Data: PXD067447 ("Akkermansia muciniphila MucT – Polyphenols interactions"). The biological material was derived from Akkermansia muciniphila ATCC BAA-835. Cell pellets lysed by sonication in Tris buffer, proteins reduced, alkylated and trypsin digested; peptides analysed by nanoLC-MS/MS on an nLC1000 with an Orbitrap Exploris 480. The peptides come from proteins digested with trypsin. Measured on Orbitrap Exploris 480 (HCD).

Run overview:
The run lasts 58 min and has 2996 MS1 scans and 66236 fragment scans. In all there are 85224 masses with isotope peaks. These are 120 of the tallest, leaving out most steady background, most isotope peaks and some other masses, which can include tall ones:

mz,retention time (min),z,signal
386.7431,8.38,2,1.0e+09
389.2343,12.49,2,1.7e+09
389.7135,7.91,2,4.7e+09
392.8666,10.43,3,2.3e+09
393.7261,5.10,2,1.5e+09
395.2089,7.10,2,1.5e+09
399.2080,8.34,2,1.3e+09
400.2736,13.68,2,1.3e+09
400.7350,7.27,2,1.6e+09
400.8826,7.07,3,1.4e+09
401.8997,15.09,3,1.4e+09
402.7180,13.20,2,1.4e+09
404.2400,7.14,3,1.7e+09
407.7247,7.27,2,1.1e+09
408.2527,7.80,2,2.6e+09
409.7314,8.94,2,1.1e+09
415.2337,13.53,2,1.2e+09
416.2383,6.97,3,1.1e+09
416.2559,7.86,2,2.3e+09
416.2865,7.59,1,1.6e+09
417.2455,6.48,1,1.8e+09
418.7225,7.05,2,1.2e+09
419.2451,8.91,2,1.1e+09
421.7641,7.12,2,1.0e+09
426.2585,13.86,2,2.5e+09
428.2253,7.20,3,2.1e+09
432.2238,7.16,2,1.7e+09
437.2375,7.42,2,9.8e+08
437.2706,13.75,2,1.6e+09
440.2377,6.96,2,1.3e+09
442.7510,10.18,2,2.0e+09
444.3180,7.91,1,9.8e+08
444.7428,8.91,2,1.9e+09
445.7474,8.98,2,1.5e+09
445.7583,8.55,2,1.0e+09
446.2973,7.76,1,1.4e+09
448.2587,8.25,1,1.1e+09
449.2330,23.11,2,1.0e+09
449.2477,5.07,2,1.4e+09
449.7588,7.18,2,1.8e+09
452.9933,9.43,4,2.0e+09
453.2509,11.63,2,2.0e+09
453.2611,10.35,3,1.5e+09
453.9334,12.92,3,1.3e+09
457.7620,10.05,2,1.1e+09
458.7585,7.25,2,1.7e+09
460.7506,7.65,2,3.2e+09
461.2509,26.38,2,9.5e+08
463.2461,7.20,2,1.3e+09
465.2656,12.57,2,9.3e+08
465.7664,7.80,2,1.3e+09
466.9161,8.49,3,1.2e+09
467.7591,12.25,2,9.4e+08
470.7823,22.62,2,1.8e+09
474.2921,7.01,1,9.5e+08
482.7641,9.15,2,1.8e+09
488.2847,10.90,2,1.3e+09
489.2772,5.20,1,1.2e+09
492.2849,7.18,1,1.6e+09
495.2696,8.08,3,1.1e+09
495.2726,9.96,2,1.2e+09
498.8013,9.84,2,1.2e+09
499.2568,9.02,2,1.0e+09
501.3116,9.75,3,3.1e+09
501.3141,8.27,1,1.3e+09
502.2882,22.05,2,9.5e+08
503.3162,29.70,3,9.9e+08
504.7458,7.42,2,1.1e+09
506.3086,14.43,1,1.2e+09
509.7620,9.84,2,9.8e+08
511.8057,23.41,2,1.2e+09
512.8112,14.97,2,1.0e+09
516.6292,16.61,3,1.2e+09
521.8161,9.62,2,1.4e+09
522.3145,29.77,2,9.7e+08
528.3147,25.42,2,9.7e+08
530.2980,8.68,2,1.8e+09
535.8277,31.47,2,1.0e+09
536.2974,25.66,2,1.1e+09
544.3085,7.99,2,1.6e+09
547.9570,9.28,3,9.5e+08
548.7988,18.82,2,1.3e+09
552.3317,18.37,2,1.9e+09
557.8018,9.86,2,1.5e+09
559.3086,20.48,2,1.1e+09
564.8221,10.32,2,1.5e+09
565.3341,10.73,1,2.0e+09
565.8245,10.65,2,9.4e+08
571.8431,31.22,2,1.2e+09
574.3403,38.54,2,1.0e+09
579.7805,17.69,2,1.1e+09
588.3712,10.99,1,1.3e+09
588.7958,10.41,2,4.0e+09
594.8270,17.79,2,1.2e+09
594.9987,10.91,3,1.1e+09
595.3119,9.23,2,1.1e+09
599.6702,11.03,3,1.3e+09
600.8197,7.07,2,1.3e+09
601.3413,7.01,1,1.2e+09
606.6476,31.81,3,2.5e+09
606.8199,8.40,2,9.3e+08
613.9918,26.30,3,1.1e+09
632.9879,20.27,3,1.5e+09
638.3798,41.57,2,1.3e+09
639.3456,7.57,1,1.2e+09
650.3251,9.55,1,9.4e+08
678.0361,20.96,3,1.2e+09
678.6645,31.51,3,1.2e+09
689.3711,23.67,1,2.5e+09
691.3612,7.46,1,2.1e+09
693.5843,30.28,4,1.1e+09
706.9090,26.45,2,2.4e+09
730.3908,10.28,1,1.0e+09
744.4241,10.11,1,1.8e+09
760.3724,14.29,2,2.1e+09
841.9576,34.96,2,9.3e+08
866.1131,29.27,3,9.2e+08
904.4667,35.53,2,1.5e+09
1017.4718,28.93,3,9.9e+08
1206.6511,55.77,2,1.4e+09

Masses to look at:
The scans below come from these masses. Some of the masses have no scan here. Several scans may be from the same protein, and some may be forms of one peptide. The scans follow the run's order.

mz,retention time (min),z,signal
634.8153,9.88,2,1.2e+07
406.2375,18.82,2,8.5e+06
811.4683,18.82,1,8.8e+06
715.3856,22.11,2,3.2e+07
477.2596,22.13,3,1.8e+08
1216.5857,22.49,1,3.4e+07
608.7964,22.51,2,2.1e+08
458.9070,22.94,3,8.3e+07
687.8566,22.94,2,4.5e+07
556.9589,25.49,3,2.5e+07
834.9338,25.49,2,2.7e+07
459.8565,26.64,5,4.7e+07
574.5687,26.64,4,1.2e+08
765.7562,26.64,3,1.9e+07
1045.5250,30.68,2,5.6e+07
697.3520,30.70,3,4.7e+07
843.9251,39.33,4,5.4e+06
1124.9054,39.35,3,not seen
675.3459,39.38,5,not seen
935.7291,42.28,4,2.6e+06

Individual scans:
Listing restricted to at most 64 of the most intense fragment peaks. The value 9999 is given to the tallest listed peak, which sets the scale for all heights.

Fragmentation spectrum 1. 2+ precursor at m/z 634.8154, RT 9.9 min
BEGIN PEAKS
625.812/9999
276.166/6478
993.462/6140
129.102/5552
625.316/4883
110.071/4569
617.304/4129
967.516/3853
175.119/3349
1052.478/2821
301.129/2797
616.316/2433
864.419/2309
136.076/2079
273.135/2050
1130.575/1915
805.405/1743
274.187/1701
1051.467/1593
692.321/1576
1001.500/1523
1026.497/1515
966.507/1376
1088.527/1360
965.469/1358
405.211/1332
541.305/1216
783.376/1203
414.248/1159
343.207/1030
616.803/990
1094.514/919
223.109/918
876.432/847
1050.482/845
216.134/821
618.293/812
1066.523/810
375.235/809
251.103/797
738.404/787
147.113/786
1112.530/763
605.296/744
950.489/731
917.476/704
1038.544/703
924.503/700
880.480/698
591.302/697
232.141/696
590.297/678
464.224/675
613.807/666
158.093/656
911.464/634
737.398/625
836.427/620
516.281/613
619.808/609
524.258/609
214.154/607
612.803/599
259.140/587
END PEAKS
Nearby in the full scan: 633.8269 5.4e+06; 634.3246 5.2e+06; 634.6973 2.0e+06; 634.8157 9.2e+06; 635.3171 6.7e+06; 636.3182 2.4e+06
Peak assignments: imm(Y) at 136.076 | y1-NH3 at 158.093 | y1 at 175.119 | a2 at 223.109 | b2 at 251.103 | y2-NH3 at 259.140 | y2 at 276.166 | y3 at 405.211 | internal SGRL at 414.248 | b4 at 464.224 | y5 at 605.296 | prec-H2O^2 at 625.812 | y6 at 692.321 | y7 at 805.405 | a8 at 836.427 | b8 at 864.419 | a9 at 965.469 | b9 at 993.462 | y9-NH3 at 1001.500 | a10 at 1066.523 | y10-NH3 at 1088.527 | b10 at 1094.514
Leading candidate: YSGRLSAEETR
Probability: 50%
Close rivals: YSGRISAEETR - 50%
Source protein: Thioredoxin domain (Amuc_1841, B2UN47)

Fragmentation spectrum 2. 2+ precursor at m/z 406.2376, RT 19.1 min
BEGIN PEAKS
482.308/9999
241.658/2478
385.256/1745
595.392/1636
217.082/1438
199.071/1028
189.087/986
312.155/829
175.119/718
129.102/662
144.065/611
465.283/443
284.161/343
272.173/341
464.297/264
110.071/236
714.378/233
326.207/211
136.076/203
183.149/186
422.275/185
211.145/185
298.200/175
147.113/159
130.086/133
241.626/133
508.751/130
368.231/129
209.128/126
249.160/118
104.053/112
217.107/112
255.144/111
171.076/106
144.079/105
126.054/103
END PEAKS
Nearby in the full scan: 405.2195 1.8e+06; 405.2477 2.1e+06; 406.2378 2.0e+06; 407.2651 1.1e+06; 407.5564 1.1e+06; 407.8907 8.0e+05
Peak assignments: y1 at 175.119 | internal LP-CO at 183.149 | a2 at 189.087 | b2-H2O at 199.071 | internal LP at 211.145 | b2 at 217.082 | y4^2 at 241.658 | y5^2 at 298.200 | b3-H2O at 312.155 | y3-NH3 at 368.231 | y3 at 385.256 | y4-H2O at 464.297 | y4-NH3 at 465.283 | y4 at 482.308 | y5 at 595.392
Leading candidate: DTLPPIR
Probability: 98%
Source protein: Thioredoxin domain (Amuc_1841, B2UN47)

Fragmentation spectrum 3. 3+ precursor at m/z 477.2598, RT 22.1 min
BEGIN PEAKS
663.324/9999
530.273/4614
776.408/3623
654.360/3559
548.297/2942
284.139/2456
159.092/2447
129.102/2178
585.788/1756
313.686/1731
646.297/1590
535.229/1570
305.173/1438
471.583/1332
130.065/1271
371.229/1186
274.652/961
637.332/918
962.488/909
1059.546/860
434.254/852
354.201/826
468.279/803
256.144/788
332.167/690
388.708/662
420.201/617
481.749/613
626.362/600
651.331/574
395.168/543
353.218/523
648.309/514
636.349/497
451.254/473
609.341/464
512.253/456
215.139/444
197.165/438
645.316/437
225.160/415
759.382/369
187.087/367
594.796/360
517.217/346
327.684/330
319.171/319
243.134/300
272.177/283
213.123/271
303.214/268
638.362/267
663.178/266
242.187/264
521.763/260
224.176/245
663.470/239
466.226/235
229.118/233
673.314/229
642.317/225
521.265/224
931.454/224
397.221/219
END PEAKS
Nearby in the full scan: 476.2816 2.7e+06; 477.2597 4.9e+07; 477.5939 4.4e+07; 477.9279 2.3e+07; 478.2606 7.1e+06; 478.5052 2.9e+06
Peak assignments: y1-H2O at 129.102 | imm(W) at 159.092 | internal LE-CO at 215.139 | b2-H2O at 224.176 | b2-NH3 at 225.160 | internal ID at 229.118 | b2 at 242.187 | internal LE at 243.134 | internal PW-CO at 256.144 | y4^2 at 274.652 | internal PW at 284.139 | y2 at 303.214 | b5-NH3^2 at 319.171 | b5^2 at 327.684 | y5^2 at 332.167 | b3-H2O at 353.218 | b3-NH3 at 354.201 | b3 at 371.229 | y6^2 at 388.708 | internal PWI at 397.221 | y3 at 434.254 | b4-NH3 at 451.254 | b4 at 468.279 | prec-NH3^3 at 471.583 | y7^2 at 481.749 | internal PWID at 512.253 | internal DNMR at 517.217 | y8-H2O^2 at 521.265 | y8-NH3^2 at 521.763 | y8^2 at 530.273 | y4 at 548.297 | y9-H2O^2 at 585.788 | y9^2 at 594.796 | a5 at 626.362 | b5-H2O at 636.349 | b5-NH3 at 637.332 | y5-H2O at 645.316 | y5-NH3 at 646.297 | y10^2 at 651.331 | b5 at 654.360 | y5 at 663.324 | y6-NH3 at 759.382 | y6 at 776.408 | y7 at 962.488 | y8 at 1059.546
Leading candidate: KLEPWIDNMRK
Probability: 99%
Source protein: Thioredoxin domain (Amuc_1841, B2UN47)

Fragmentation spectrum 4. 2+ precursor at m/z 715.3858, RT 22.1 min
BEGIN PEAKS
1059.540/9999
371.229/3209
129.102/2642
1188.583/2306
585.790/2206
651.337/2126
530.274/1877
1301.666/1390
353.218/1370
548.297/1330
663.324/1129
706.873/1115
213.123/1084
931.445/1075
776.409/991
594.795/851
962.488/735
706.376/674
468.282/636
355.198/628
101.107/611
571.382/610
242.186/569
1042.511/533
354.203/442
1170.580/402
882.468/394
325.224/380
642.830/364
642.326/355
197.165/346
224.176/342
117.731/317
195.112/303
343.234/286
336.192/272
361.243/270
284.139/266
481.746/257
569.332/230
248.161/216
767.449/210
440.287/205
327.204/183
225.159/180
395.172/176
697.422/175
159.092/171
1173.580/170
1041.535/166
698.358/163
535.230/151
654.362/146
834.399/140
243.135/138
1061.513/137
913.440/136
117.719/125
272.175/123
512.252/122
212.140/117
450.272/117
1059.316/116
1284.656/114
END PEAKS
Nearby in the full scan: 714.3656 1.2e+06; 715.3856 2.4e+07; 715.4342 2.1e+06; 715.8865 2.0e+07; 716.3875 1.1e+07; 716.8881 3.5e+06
Same neutral mass as scan 3, in a different charge state and at about the same time. The peaks in common include that scan's y5, y6, y7, y7^2, y8, y8^2, y9^2 and y10^2.
Peak assignments: a1 at 101.107 | y1-H2O at 129.102 | imm(W) at 159.092 | b2-H2O at 224.176 | b2-NH3 at 225.159 | b2 at 242.186 | internal LE at 243.135 | internal PW at 284.139 | a3 at 343.234 | b3-H2O at 353.218 | b3-NH3 at 354.203 | b3 at 371.229 | a4 at 440.287 | b4-H2O at 450.272 | b4 at 468.282 | y7^2 at 481.746 | internal PWID at 512.252 | y8^2 at 530.274 | y4 at 548.297 | y9-H2O^2 at 585.790 | y9^2 at 594.795 | b10^2 at 642.326 | y10-NH3^2 at 642.830 | y10^2 at 651.337 | b5 at 654.362 | y5 at 663.324 | prec-H2O^2 at 706.376 | prec-NH3^2 at 706.873 | b6 at 767.449 | y6 at 776.409 | b7 at 882.468 | y7 at 962.488 | y8-H2O at 1041.535 | y8-NH3 at 1042.511 | y8 at 1059.540 | y9-H2O at 1170.580 | y9 at 1188.583 | y10 at 1301.666
Leading candidate: KLEPWIDNMRK
Probability: 99%
Source protein: Thioredoxin domain (Amuc_1841, B2UN47)

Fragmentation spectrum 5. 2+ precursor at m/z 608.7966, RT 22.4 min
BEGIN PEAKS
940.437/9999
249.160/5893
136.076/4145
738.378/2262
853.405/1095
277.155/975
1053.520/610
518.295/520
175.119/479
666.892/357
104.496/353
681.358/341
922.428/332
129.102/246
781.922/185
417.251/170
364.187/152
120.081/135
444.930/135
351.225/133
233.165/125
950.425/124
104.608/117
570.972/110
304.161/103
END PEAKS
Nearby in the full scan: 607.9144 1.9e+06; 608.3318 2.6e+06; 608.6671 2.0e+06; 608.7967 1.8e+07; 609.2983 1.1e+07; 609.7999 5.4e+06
Peak assignments: imm(Y) at 136.076 | y1 at 175.119 | a2 at 249.160 | b2 at 277.155 | y2 at 304.161 | b3 at 364.187 | y4 at 518.295 | y5 at 681.358 | y6 at 738.378 | y7 at 853.405 | y8-H2O at 922.428 | y8 at 940.437 | y9 at 1053.520
Leading candidate: YISDGYTLER
Probability: 99%
Source protein: Thioredoxin domain (Amuc_1841, B2UN47)

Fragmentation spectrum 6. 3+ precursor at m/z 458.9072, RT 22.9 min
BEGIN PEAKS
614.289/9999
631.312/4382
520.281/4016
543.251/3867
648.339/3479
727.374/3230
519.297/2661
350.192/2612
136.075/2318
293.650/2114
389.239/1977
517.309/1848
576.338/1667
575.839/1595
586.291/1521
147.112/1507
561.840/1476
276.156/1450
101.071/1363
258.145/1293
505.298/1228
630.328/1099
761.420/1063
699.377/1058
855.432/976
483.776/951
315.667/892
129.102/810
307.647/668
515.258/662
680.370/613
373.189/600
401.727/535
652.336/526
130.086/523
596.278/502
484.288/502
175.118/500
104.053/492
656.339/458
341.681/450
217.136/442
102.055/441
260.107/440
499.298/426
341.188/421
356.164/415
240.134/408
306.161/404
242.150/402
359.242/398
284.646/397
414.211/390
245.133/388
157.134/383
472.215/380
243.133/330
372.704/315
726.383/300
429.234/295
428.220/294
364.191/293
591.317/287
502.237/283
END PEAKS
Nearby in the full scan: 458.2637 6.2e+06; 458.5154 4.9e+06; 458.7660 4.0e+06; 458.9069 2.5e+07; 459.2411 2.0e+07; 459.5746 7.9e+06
Peak assignments: a2 at 101.071 | imm(E) at 102.055 | imm(M) at 104.053 | y1-H2O at 129.102 | y1-NH3 at 130.086 | y1 at 147.112 | internal ML-CO at 217.136 | internal LQ at 242.150 | internal LE at 243.133 | internal ML at 245.133 | y2-H2O at 258.145 | internal QM at 260.107 | y2 at 276.156 | b6^2 at 307.647 | y5-H2O^2 at 315.667 | b7^2 at 364.191 | y6-NH3^2 at 372.704 | internal LQM at 373.189 | y3 at 389.239 | b4 at 414.211 | b8^2 at 428.220 | internal GREE at 472.215 | internal QMLE at 502.237 | a5 at 515.258 | y4 at 520.281 | b5 at 543.251 | a6 at 586.291 | b6-H2O at 596.278 | b6 at 614.289 | y5-H2O at 630.328 | y5-NH3 at 631.312 | y5 at 648.339 | y11^2 at 652.336 | a7 at 699.377 | b7 at 727.374 | y6 at 761.420 | b8 at 855.432
Leading candidate: AGREEALQMLEK
Probability: 99%
Source protein: Thioredoxin domain (Amuc_1841, B2UN47)

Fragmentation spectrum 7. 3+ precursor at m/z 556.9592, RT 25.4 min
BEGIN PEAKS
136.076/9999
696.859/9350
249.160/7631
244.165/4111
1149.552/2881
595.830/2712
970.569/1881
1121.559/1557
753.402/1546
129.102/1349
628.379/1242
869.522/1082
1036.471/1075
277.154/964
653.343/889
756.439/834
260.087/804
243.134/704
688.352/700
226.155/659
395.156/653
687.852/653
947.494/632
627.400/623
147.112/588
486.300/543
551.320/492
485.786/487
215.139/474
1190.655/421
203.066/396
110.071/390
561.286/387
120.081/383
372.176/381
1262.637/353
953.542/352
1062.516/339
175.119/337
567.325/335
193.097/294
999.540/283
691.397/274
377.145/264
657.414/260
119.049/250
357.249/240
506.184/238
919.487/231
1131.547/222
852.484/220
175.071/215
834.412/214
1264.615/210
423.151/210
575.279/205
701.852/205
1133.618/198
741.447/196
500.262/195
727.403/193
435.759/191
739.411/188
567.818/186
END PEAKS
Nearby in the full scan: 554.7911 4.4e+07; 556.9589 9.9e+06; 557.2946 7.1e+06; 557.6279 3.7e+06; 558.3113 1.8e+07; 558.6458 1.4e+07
Compared with scan 5, this peptide measures about 452.28 Da heavier. Recurring here: that scan's b2. Shifted by that mass: scan 5's y1 to 627.400 (y5 here), y2 to 756.439 (y6 here), y4 to 970.569 (y8 here), y6 to 1190.655 (y10 here).
Peak assignments: y1-H2O at 129.102 | imm(Y) at 136.076 | y1 at 147.112 | internal SD-CO at 175.071 | internal SD at 203.066 | internal TL at 215.139 | y2-H2O at 226.155 | internal LE at 243.134 | y2 at 244.165 | a2 at 249.160 | internal SDG at 260.087 | b2 at 277.154 | y3 at 357.249 | internal SDGY at 423.151 | y8^2 at 485.786 | y9^2 at 567.325 | y10^2 at 595.830 | y5 at 627.400 | y11^2 at 653.343 | y12-H2O^2 at 687.852 | y12-NH3^2 at 688.352 | y12^2 at 696.859 | y6-NH3 at 739.411 | y13^2 at 753.402 | y6 at 756.439 | y7-NH3 at 852.484 | y7 at 869.522 | y8-NH3 at 953.542 | y8 at 970.569 | y10 at 1190.655
Leading candidate: YISDGYTLERNLPK
Probability: 99%
Source protein: Thioredoxin domain (Amuc_1841, B2UN47)

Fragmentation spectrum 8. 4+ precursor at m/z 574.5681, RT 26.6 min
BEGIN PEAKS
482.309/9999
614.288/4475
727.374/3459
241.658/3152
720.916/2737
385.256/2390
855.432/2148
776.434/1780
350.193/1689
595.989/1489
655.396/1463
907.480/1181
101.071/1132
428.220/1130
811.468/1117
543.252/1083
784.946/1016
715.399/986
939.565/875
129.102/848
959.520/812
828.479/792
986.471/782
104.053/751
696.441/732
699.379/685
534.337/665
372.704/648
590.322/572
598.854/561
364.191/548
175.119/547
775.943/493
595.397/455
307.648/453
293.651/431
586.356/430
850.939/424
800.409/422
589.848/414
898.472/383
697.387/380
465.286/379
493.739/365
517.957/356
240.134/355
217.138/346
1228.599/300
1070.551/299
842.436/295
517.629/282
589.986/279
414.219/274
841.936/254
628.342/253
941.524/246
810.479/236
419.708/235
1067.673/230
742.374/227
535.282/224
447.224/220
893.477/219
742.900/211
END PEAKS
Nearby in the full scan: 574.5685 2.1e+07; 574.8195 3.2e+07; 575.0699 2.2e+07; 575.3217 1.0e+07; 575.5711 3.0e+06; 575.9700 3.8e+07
Relative to scan 6, this peptide measures about 920.54 Da heavier. Shared peaks include that scan's b5, b6, b6^2, b7, b7^2, b8 and b8^2.
Peak assignments: a2 at 101.071 | imm(M) at 104.053 | y1 at 175.119 | y4^2 at 241.658 | b6^2 at 307.648 | b7^2 at 364.191 | y3 at 385.256 | b8-NH3^2 at 419.708 | b8^2 at 428.220 | y4-NH3 at 465.286 | y4 at 482.309 | b9^2 at 493.739 | y9^2 at 534.337 | b5 at 543.252 | y10-H2O^2 at 589.848 | y5 at 595.397 | y10^2 at 598.854 | b6 at 614.288 | y11^2 at 655.396 | y6 at 696.441 | a7 at 699.379 | y12^2 at 720.916 | b7 at 727.374 | b13^2 at 742.900 | y13-H2O^2 at 775.943 | y13-NH3^2 at 776.434 | y13^2 at 784.946 | b14^2 at 800.409 | y7 at 811.468 | b15-H2O^2 at 841.936 | b15-H2O^2 iso1 at 842.436 | b15^2 at 850.939 | b8 at 855.432 | b16-H2O^2 at 898.472 | b16^2 at 907.480 | y8 at 939.565 | y16^2 at 941.524 | b9 at 986.471 | b11 at 1228.599
Leading candidate: AGREEALQMLEKKDTLPPIR
Probability: 99%
Source protein: Thioredoxin domain (Amuc_1841, B2UN47)

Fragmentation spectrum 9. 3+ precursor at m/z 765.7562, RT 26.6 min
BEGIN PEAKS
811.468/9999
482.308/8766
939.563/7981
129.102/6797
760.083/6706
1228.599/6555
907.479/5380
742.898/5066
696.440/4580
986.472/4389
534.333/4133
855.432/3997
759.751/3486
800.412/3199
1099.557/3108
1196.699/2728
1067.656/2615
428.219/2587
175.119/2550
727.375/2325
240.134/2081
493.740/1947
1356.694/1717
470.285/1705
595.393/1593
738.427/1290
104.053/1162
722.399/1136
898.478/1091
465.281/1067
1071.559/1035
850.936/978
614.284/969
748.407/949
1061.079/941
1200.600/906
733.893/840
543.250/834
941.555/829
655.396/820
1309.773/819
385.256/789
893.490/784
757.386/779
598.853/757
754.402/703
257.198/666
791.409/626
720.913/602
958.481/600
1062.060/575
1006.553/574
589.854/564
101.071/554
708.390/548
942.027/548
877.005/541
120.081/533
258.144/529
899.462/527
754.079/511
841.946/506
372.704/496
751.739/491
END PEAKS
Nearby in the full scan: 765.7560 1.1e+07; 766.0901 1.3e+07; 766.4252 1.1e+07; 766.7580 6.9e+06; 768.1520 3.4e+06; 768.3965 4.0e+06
The same neutral mass as scan 8, in a different charge state and at about the same time. Recurring here: that scan's y5, y6, y7, y8, y9^2, y10^2, y11^2 and y12^2.
Peak assignments: a2 at 101.071 | imm(M) at 104.053 | y1 at 175.119 | internal EK-H2O at 240.134 | internal KK at 257.198 | internal EK at 258.144 | y3 at 385.256 | b8^2 at 428.219 | y4-NH3 at 465.281 | y8^2 at 470.285 | y4 at 482.308 | b9^2 at 493.740 | y9^2 at 534.333 | b5 at 543.250 | y10-H2O^2 at 589.854 | y5 at 595.393 | y10^2 at 598.853 | b6 at 614.284 | y11^2 at 655.396 | y6 at 696.440 | y12^2 at 720.913 | b7 at 727.375 | b13-H2O^2 at 733.893 | b13^2 at 742.898 | prec-H2O^3 at 759.751 | prec-NH3^3 at 760.083 | b14-H2O^2 at 791.409 | b14^2 at 800.412 | y7 at 811.468 | b15^2 at 850.936 | b8 at 855.432 | y15^2 at 877.005 | b16-H2O^2 at 898.478 | b16^2 at 907.479 | y8 at 939.563 | a9 at 958.481 | b9 at 986.472 | b19^2 at 1061.079 | y9 at 1067.656 | a10 at 1071.559 | b10 at 1099.557 | y10 at 1196.699 | a11 at 1200.600 | b11 at 1228.599 | y11 at 1309.773 | b12 at 1356.694
Leading candidate: AGREEALQMLEKKDTLPPIR
Probability: 99%
Source protein: Thioredoxin domain (Amuc_1841, B2UN47)

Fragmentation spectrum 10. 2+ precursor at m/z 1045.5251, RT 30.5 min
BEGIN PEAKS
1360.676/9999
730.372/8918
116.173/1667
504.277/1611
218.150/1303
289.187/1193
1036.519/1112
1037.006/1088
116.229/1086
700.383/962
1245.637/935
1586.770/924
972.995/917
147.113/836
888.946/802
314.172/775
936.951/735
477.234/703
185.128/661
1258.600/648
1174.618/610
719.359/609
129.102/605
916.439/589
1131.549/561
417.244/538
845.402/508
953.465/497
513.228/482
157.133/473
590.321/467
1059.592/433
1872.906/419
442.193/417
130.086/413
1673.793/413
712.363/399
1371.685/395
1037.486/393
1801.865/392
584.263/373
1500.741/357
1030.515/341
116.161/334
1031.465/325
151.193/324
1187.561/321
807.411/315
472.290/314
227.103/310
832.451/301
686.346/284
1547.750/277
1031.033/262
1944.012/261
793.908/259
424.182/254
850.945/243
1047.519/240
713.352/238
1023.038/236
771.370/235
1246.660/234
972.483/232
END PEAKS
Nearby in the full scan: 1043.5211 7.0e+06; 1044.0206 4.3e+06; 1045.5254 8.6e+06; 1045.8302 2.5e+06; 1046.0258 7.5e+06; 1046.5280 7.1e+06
Peak assignments: y1-H2O at 129.102 | y1-NH3 at 130.086 | y1 at 147.113 | a2 at 157.133 | b2 at 185.128 | y2 at 218.150 | internal PE at 227.103 | y3 at 289.187 | b3 at 314.172 | y4 at 417.244 | internal PESQ at 442.193 | b4 at 477.234 | y5 at 504.277 | internal PESQA at 513.228 | internal PESQAA at 584.263 | b5 at 590.321 | y13^2 at 686.346 | y7-H2O at 712.363 | y7-NH3 at 713.352 | b6 at 719.359 | y7 at 730.372 | y15^2 at 807.411 | b7 at 832.451 | y8 at 845.402 | y16^2 at 888.946 | y9 at 916.439 | b17^2 at 936.951 | y17^2 at 953.465 | b18^2 at 972.483 | y10 at 1031.465 | prec-H2O^2 at 1036.519 | prec-NH3^2 at 1037.006 | b9 at 1059.592 | b10 at 1174.618 | y11 at 1187.561 | b11 at 1245.637 | y12 at 1258.600 | b12 at 1360.676 | y13 at 1371.685 | y14 at 1500.741 | b14 at 1586.770 | b15 at 1673.793 | b16 at 1801.865 | b17 at 1872.906
Leading candidate: ALEYLEIARDADPESQAAK
Probability: 99%
Source protein: Thioredoxin domain (Amuc_1841, B2UN47)

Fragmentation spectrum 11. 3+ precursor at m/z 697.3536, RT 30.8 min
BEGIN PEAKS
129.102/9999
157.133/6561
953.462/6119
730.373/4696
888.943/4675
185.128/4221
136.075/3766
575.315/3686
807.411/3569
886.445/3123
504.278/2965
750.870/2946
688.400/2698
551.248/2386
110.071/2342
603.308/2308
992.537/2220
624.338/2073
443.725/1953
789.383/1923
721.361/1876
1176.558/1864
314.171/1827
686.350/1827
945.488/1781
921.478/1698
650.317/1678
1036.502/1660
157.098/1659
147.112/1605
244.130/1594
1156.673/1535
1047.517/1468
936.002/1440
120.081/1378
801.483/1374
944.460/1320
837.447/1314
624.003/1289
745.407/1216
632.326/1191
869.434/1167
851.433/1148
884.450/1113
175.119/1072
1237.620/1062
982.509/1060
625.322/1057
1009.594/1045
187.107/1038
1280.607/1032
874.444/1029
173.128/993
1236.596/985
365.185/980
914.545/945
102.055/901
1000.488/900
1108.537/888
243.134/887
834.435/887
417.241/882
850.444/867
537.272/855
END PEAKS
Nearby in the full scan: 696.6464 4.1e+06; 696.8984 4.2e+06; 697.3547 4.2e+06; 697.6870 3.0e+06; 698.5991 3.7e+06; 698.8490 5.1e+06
The same neutral mass as scan 10, at another charge and at about the same time. Recurring here: scan 10's b3, y1, y5, y7, y13^2, y15^2, y16^2 and y17^2.
Peak assignments: imm(E) at 102.055 | y1-H2O at 129.102 | imm(Y) at 136.075 | y1 at 147.112 | a2 at 157.133 | b2 at 185.128 | y5-NH3^2 at 244.130 | b3 at 314.171 | y5 at 504.278 | y13^2 at 686.350 | y7 at 730.373 | y14^2 at 750.870 | y15^2 at 807.411 | y16^2 at 888.943 | y17-H2O^2 at 944.460 | y17^2 at 953.462
Leading candidate: ALEYLEIARDADPESQAAK
Probability: 99%
Source protein: Thioredoxin domain (Amuc_1841, B2UN47)
Probable second peptide in the scan: ATNLHALEAALKSQHSPVILIAGGKDK/4 at m/z 696.40, with y6 at 575.315 | y7 at 688.400 | y8 at 801.483 | b8 at 850.444 | b9 at 921.478

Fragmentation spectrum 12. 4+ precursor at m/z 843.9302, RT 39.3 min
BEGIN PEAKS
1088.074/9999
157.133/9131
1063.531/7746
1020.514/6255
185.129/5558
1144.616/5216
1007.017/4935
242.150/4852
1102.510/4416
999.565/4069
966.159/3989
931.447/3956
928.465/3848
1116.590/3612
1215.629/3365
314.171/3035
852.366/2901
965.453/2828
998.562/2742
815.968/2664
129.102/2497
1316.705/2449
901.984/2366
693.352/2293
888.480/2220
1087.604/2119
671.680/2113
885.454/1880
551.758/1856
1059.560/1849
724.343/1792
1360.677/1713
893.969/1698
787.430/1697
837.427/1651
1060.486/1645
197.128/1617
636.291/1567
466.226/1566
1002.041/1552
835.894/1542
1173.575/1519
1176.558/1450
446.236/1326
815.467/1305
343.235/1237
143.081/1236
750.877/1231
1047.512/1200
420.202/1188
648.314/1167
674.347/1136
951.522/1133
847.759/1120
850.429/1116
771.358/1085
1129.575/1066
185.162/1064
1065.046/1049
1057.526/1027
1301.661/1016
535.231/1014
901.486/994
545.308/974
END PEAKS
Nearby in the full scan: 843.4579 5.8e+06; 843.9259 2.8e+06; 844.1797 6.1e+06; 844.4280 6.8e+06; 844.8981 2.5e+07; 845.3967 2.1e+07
Against scan 10, the neutral mass is about 1282.66 Da heavier. The peaks in common include scan 10's b2, b3 and b12.
Peak assignments: internal AA at 143.081 | a2 at 157.133 | b2 at 185.129 | b3 at 314.171 | y3 at 420.202 | y7^2 at 466.226 | y4 at 535.231 | y5 at 648.314 | y17^3 at 671.680 | y22^3 at 847.759 | y23^3 at 885.454 | y15^2 at 893.969 | y24^3 at 928.465 | y7 at 931.447 | y25^3 at 966.159 | y17^2 at 1007.017 | y26^3 at 1020.514 | y8 at 1060.486 | y27^3 at 1063.531 | y9 at 1173.575 | y10 at 1301.661 | b12 at 1360.677
Leading candidate: ALEYLEIARDADPESQAAKKLEPWIDNMR
Probability: 99%
Source protein: Thioredoxin domain (Amuc_1841, B2UN47)
Probable second peptide in the scan: ISGLTVDLTLEVGQGGK/2 at m/z 843.97, with y5 at 446.236 | y6 at 545.308 | y7 at 674.347 | y8 at 787.430 | y9 at 888.480 | y11 at 1116.590 | y13 at 1316.705

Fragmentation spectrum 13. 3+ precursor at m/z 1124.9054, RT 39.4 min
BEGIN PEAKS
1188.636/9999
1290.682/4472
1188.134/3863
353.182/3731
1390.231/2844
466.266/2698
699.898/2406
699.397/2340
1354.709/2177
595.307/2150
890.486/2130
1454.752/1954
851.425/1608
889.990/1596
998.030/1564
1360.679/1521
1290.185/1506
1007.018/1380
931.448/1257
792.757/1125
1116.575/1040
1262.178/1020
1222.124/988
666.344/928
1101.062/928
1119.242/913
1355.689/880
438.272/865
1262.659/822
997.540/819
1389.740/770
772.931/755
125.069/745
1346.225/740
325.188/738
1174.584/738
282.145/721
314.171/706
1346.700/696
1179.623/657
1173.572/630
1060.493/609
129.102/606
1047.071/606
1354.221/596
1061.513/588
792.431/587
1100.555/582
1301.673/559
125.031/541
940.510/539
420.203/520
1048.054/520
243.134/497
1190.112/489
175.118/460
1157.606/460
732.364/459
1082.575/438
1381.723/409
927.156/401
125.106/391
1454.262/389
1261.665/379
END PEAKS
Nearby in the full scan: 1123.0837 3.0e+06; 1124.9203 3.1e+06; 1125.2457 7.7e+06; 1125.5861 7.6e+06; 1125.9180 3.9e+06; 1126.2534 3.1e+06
The same neutral mass as scan 12, at another charge and at about the same time. Recurring here: that scan's b3, b12, y3, y7, y8, y9, y10 and y17^2.
Peak assignments: y1 at 175.118 | b3 at 314.171 | y3 at 420.203 | y7 at 931.448 | y17^2 at 1007.018 | y8 at 1060.493 | b20^2 at 1100.555 | b20^2 iso1 at 1101.062 | prec-NH3^3 at 1119.242 | y9 at 1173.572 | y9 iso1 at 1174.584 | y10 at 1301.673 | b12 at 1360.679
Leading candidate: ALEYLEIARDADPESQAAKKLEPWIDNMR
Probability: 90%
Source protein: Thioredoxin domain (Amuc_1841, B2UN47)

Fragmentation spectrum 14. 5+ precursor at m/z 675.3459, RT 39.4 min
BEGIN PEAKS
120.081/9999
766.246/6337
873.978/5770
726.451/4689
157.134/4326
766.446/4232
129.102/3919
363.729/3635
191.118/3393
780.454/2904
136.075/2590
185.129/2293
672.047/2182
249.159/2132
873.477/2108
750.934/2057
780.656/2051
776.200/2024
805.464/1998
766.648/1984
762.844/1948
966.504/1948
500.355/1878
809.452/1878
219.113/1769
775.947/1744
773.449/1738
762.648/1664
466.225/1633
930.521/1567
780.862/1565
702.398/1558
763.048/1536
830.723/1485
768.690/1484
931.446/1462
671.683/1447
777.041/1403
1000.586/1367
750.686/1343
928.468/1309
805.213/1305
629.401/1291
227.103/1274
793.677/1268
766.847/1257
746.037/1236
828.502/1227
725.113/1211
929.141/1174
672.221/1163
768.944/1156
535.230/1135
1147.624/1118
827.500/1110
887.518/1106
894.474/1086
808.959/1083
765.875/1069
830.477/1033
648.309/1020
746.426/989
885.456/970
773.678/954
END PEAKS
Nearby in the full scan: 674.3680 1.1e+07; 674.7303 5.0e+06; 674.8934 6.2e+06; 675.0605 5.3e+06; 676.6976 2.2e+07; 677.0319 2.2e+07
The same neutral mass as scan 12, at another charge and at about the same time. Shared peaks include that scan's b2, y4, y5, y7, y7^2, y17^3, y23^3 and y24^3.
Peak assignments: imm(Y) at 136.075 | a2 at 157.134 | b2 at 185.129 | y7^2 at 466.225 | y4 at 535.230 | y5 at 648.309 | y17^3 at 671.683 | y23^3 at 885.456 | y24^3 at 928.468 | y7 at 931.446
Leading candidate: ALEYLEIARDADPESQAAKKLEPWIDNMR
Probability: 90%
Source protein: Thioredoxin domain (Amuc_1841, B2UN47)

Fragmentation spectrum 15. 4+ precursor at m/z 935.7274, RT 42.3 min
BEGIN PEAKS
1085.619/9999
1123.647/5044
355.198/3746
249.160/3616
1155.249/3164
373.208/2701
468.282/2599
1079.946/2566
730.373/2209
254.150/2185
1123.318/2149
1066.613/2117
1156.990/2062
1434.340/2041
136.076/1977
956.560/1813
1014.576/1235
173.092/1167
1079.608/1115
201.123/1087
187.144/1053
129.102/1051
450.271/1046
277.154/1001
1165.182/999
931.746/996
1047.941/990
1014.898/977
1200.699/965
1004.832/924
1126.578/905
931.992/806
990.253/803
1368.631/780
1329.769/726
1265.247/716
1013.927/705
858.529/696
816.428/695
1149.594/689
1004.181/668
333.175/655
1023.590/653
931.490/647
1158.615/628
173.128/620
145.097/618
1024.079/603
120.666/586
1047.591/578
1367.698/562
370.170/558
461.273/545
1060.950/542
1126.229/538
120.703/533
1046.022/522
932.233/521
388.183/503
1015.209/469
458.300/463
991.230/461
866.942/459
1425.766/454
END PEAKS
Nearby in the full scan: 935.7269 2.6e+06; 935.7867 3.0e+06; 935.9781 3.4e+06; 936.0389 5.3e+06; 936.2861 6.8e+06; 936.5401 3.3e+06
Peak assignments: y1-H2O at 129.102 | imm(Y) at 136.076 | y3^2 at 145.097 | y2-NH3 at 201.123 | a2 at 249.160 | b2 at 277.154 | y7 at 730.373 | b26^3 at 1004.181 | y30^3 at 1126.229 | y31^3 at 1155.249
Leading candidate: YISDGYTLERNLPKALEYLEIARDADPESQAAK
Probability: 60%
Source protein: Thioredoxin domain (Amuc_1841, B2UN47), if the peptide is right

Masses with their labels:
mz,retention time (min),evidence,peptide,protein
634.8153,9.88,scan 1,YSGRLSAEETR (I or L uncertain),Thioredoxin domain (B2UN47)
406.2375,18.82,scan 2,DTLPPIR,Thioredoxin domain (B2UN47)
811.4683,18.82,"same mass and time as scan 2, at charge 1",DTLPPIR,Thioredoxin domain (B2UN47)
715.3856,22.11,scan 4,KLEPWIDNMRK,Thioredoxin domain (B2UN47)
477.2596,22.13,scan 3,KLEPWIDNMRK,Thioredoxin domain (B2UN47)
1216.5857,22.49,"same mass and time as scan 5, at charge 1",YISDGYTLER,Thioredoxin domain (B2UN47)
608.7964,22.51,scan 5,YISDGYTLER,Thioredoxin domain (B2UN47)
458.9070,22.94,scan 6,AGREEALQMLEK,Thioredoxin domain (B2UN47)
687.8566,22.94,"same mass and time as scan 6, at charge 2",AGREEALQMLEK,Thioredoxin domain (B2UN47)
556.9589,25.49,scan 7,YISDGYTLERNLPK,Thioredoxin domain (B2UN47)
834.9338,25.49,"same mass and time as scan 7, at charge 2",YISDGYTLERNLPK,Thioredoxin domain (B2UN47)
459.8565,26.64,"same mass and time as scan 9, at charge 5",AGREEALQMLEKKDTLPPIR,Thioredoxin domain (B2UN47)
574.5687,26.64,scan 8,AGREEALQMLEKKDTLPPIR,Thioredoxin domain (B2UN47)
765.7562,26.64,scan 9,AGREEALQMLEKKDTLPPIR,Thioredoxin domain (B2UN47)
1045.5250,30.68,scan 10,ALEYLEIARDADPESQAAK,Thioredoxin domain (B2UN47)
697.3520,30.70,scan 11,ALEYLEIARDADPESQAAK,Thioredoxin domain (B2UN47)
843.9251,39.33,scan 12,ALEYLEIARDADPESQAAKKLEPWIDNMR,Thioredoxin domain (B2UN47)
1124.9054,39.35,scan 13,ALEYLEIARDADPESQAAKKLEPWIDNMR,Thioredoxin domain (B2UN47)
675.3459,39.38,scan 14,ALEYLEIARDADPESQAAKKLEPWIDNMR,Thioredoxin domain (B2UN47)
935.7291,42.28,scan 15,YISDGYTLERNLPKALEYLEIARDADPESQAAK (uncertain),"Thioredoxin domain (B2UN47), if the peptide is right"

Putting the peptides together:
- Scans 1, 2, 3, 4, 5, 6, 7, 8, 9, 10, 11, 12, 13 and 14: 9 peptides of Thioredoxin domain (Amuc_1841, B2UN47). These scans cover residues 229-259 and 265-308 of its 314 residues. Scan 15 may belong here too.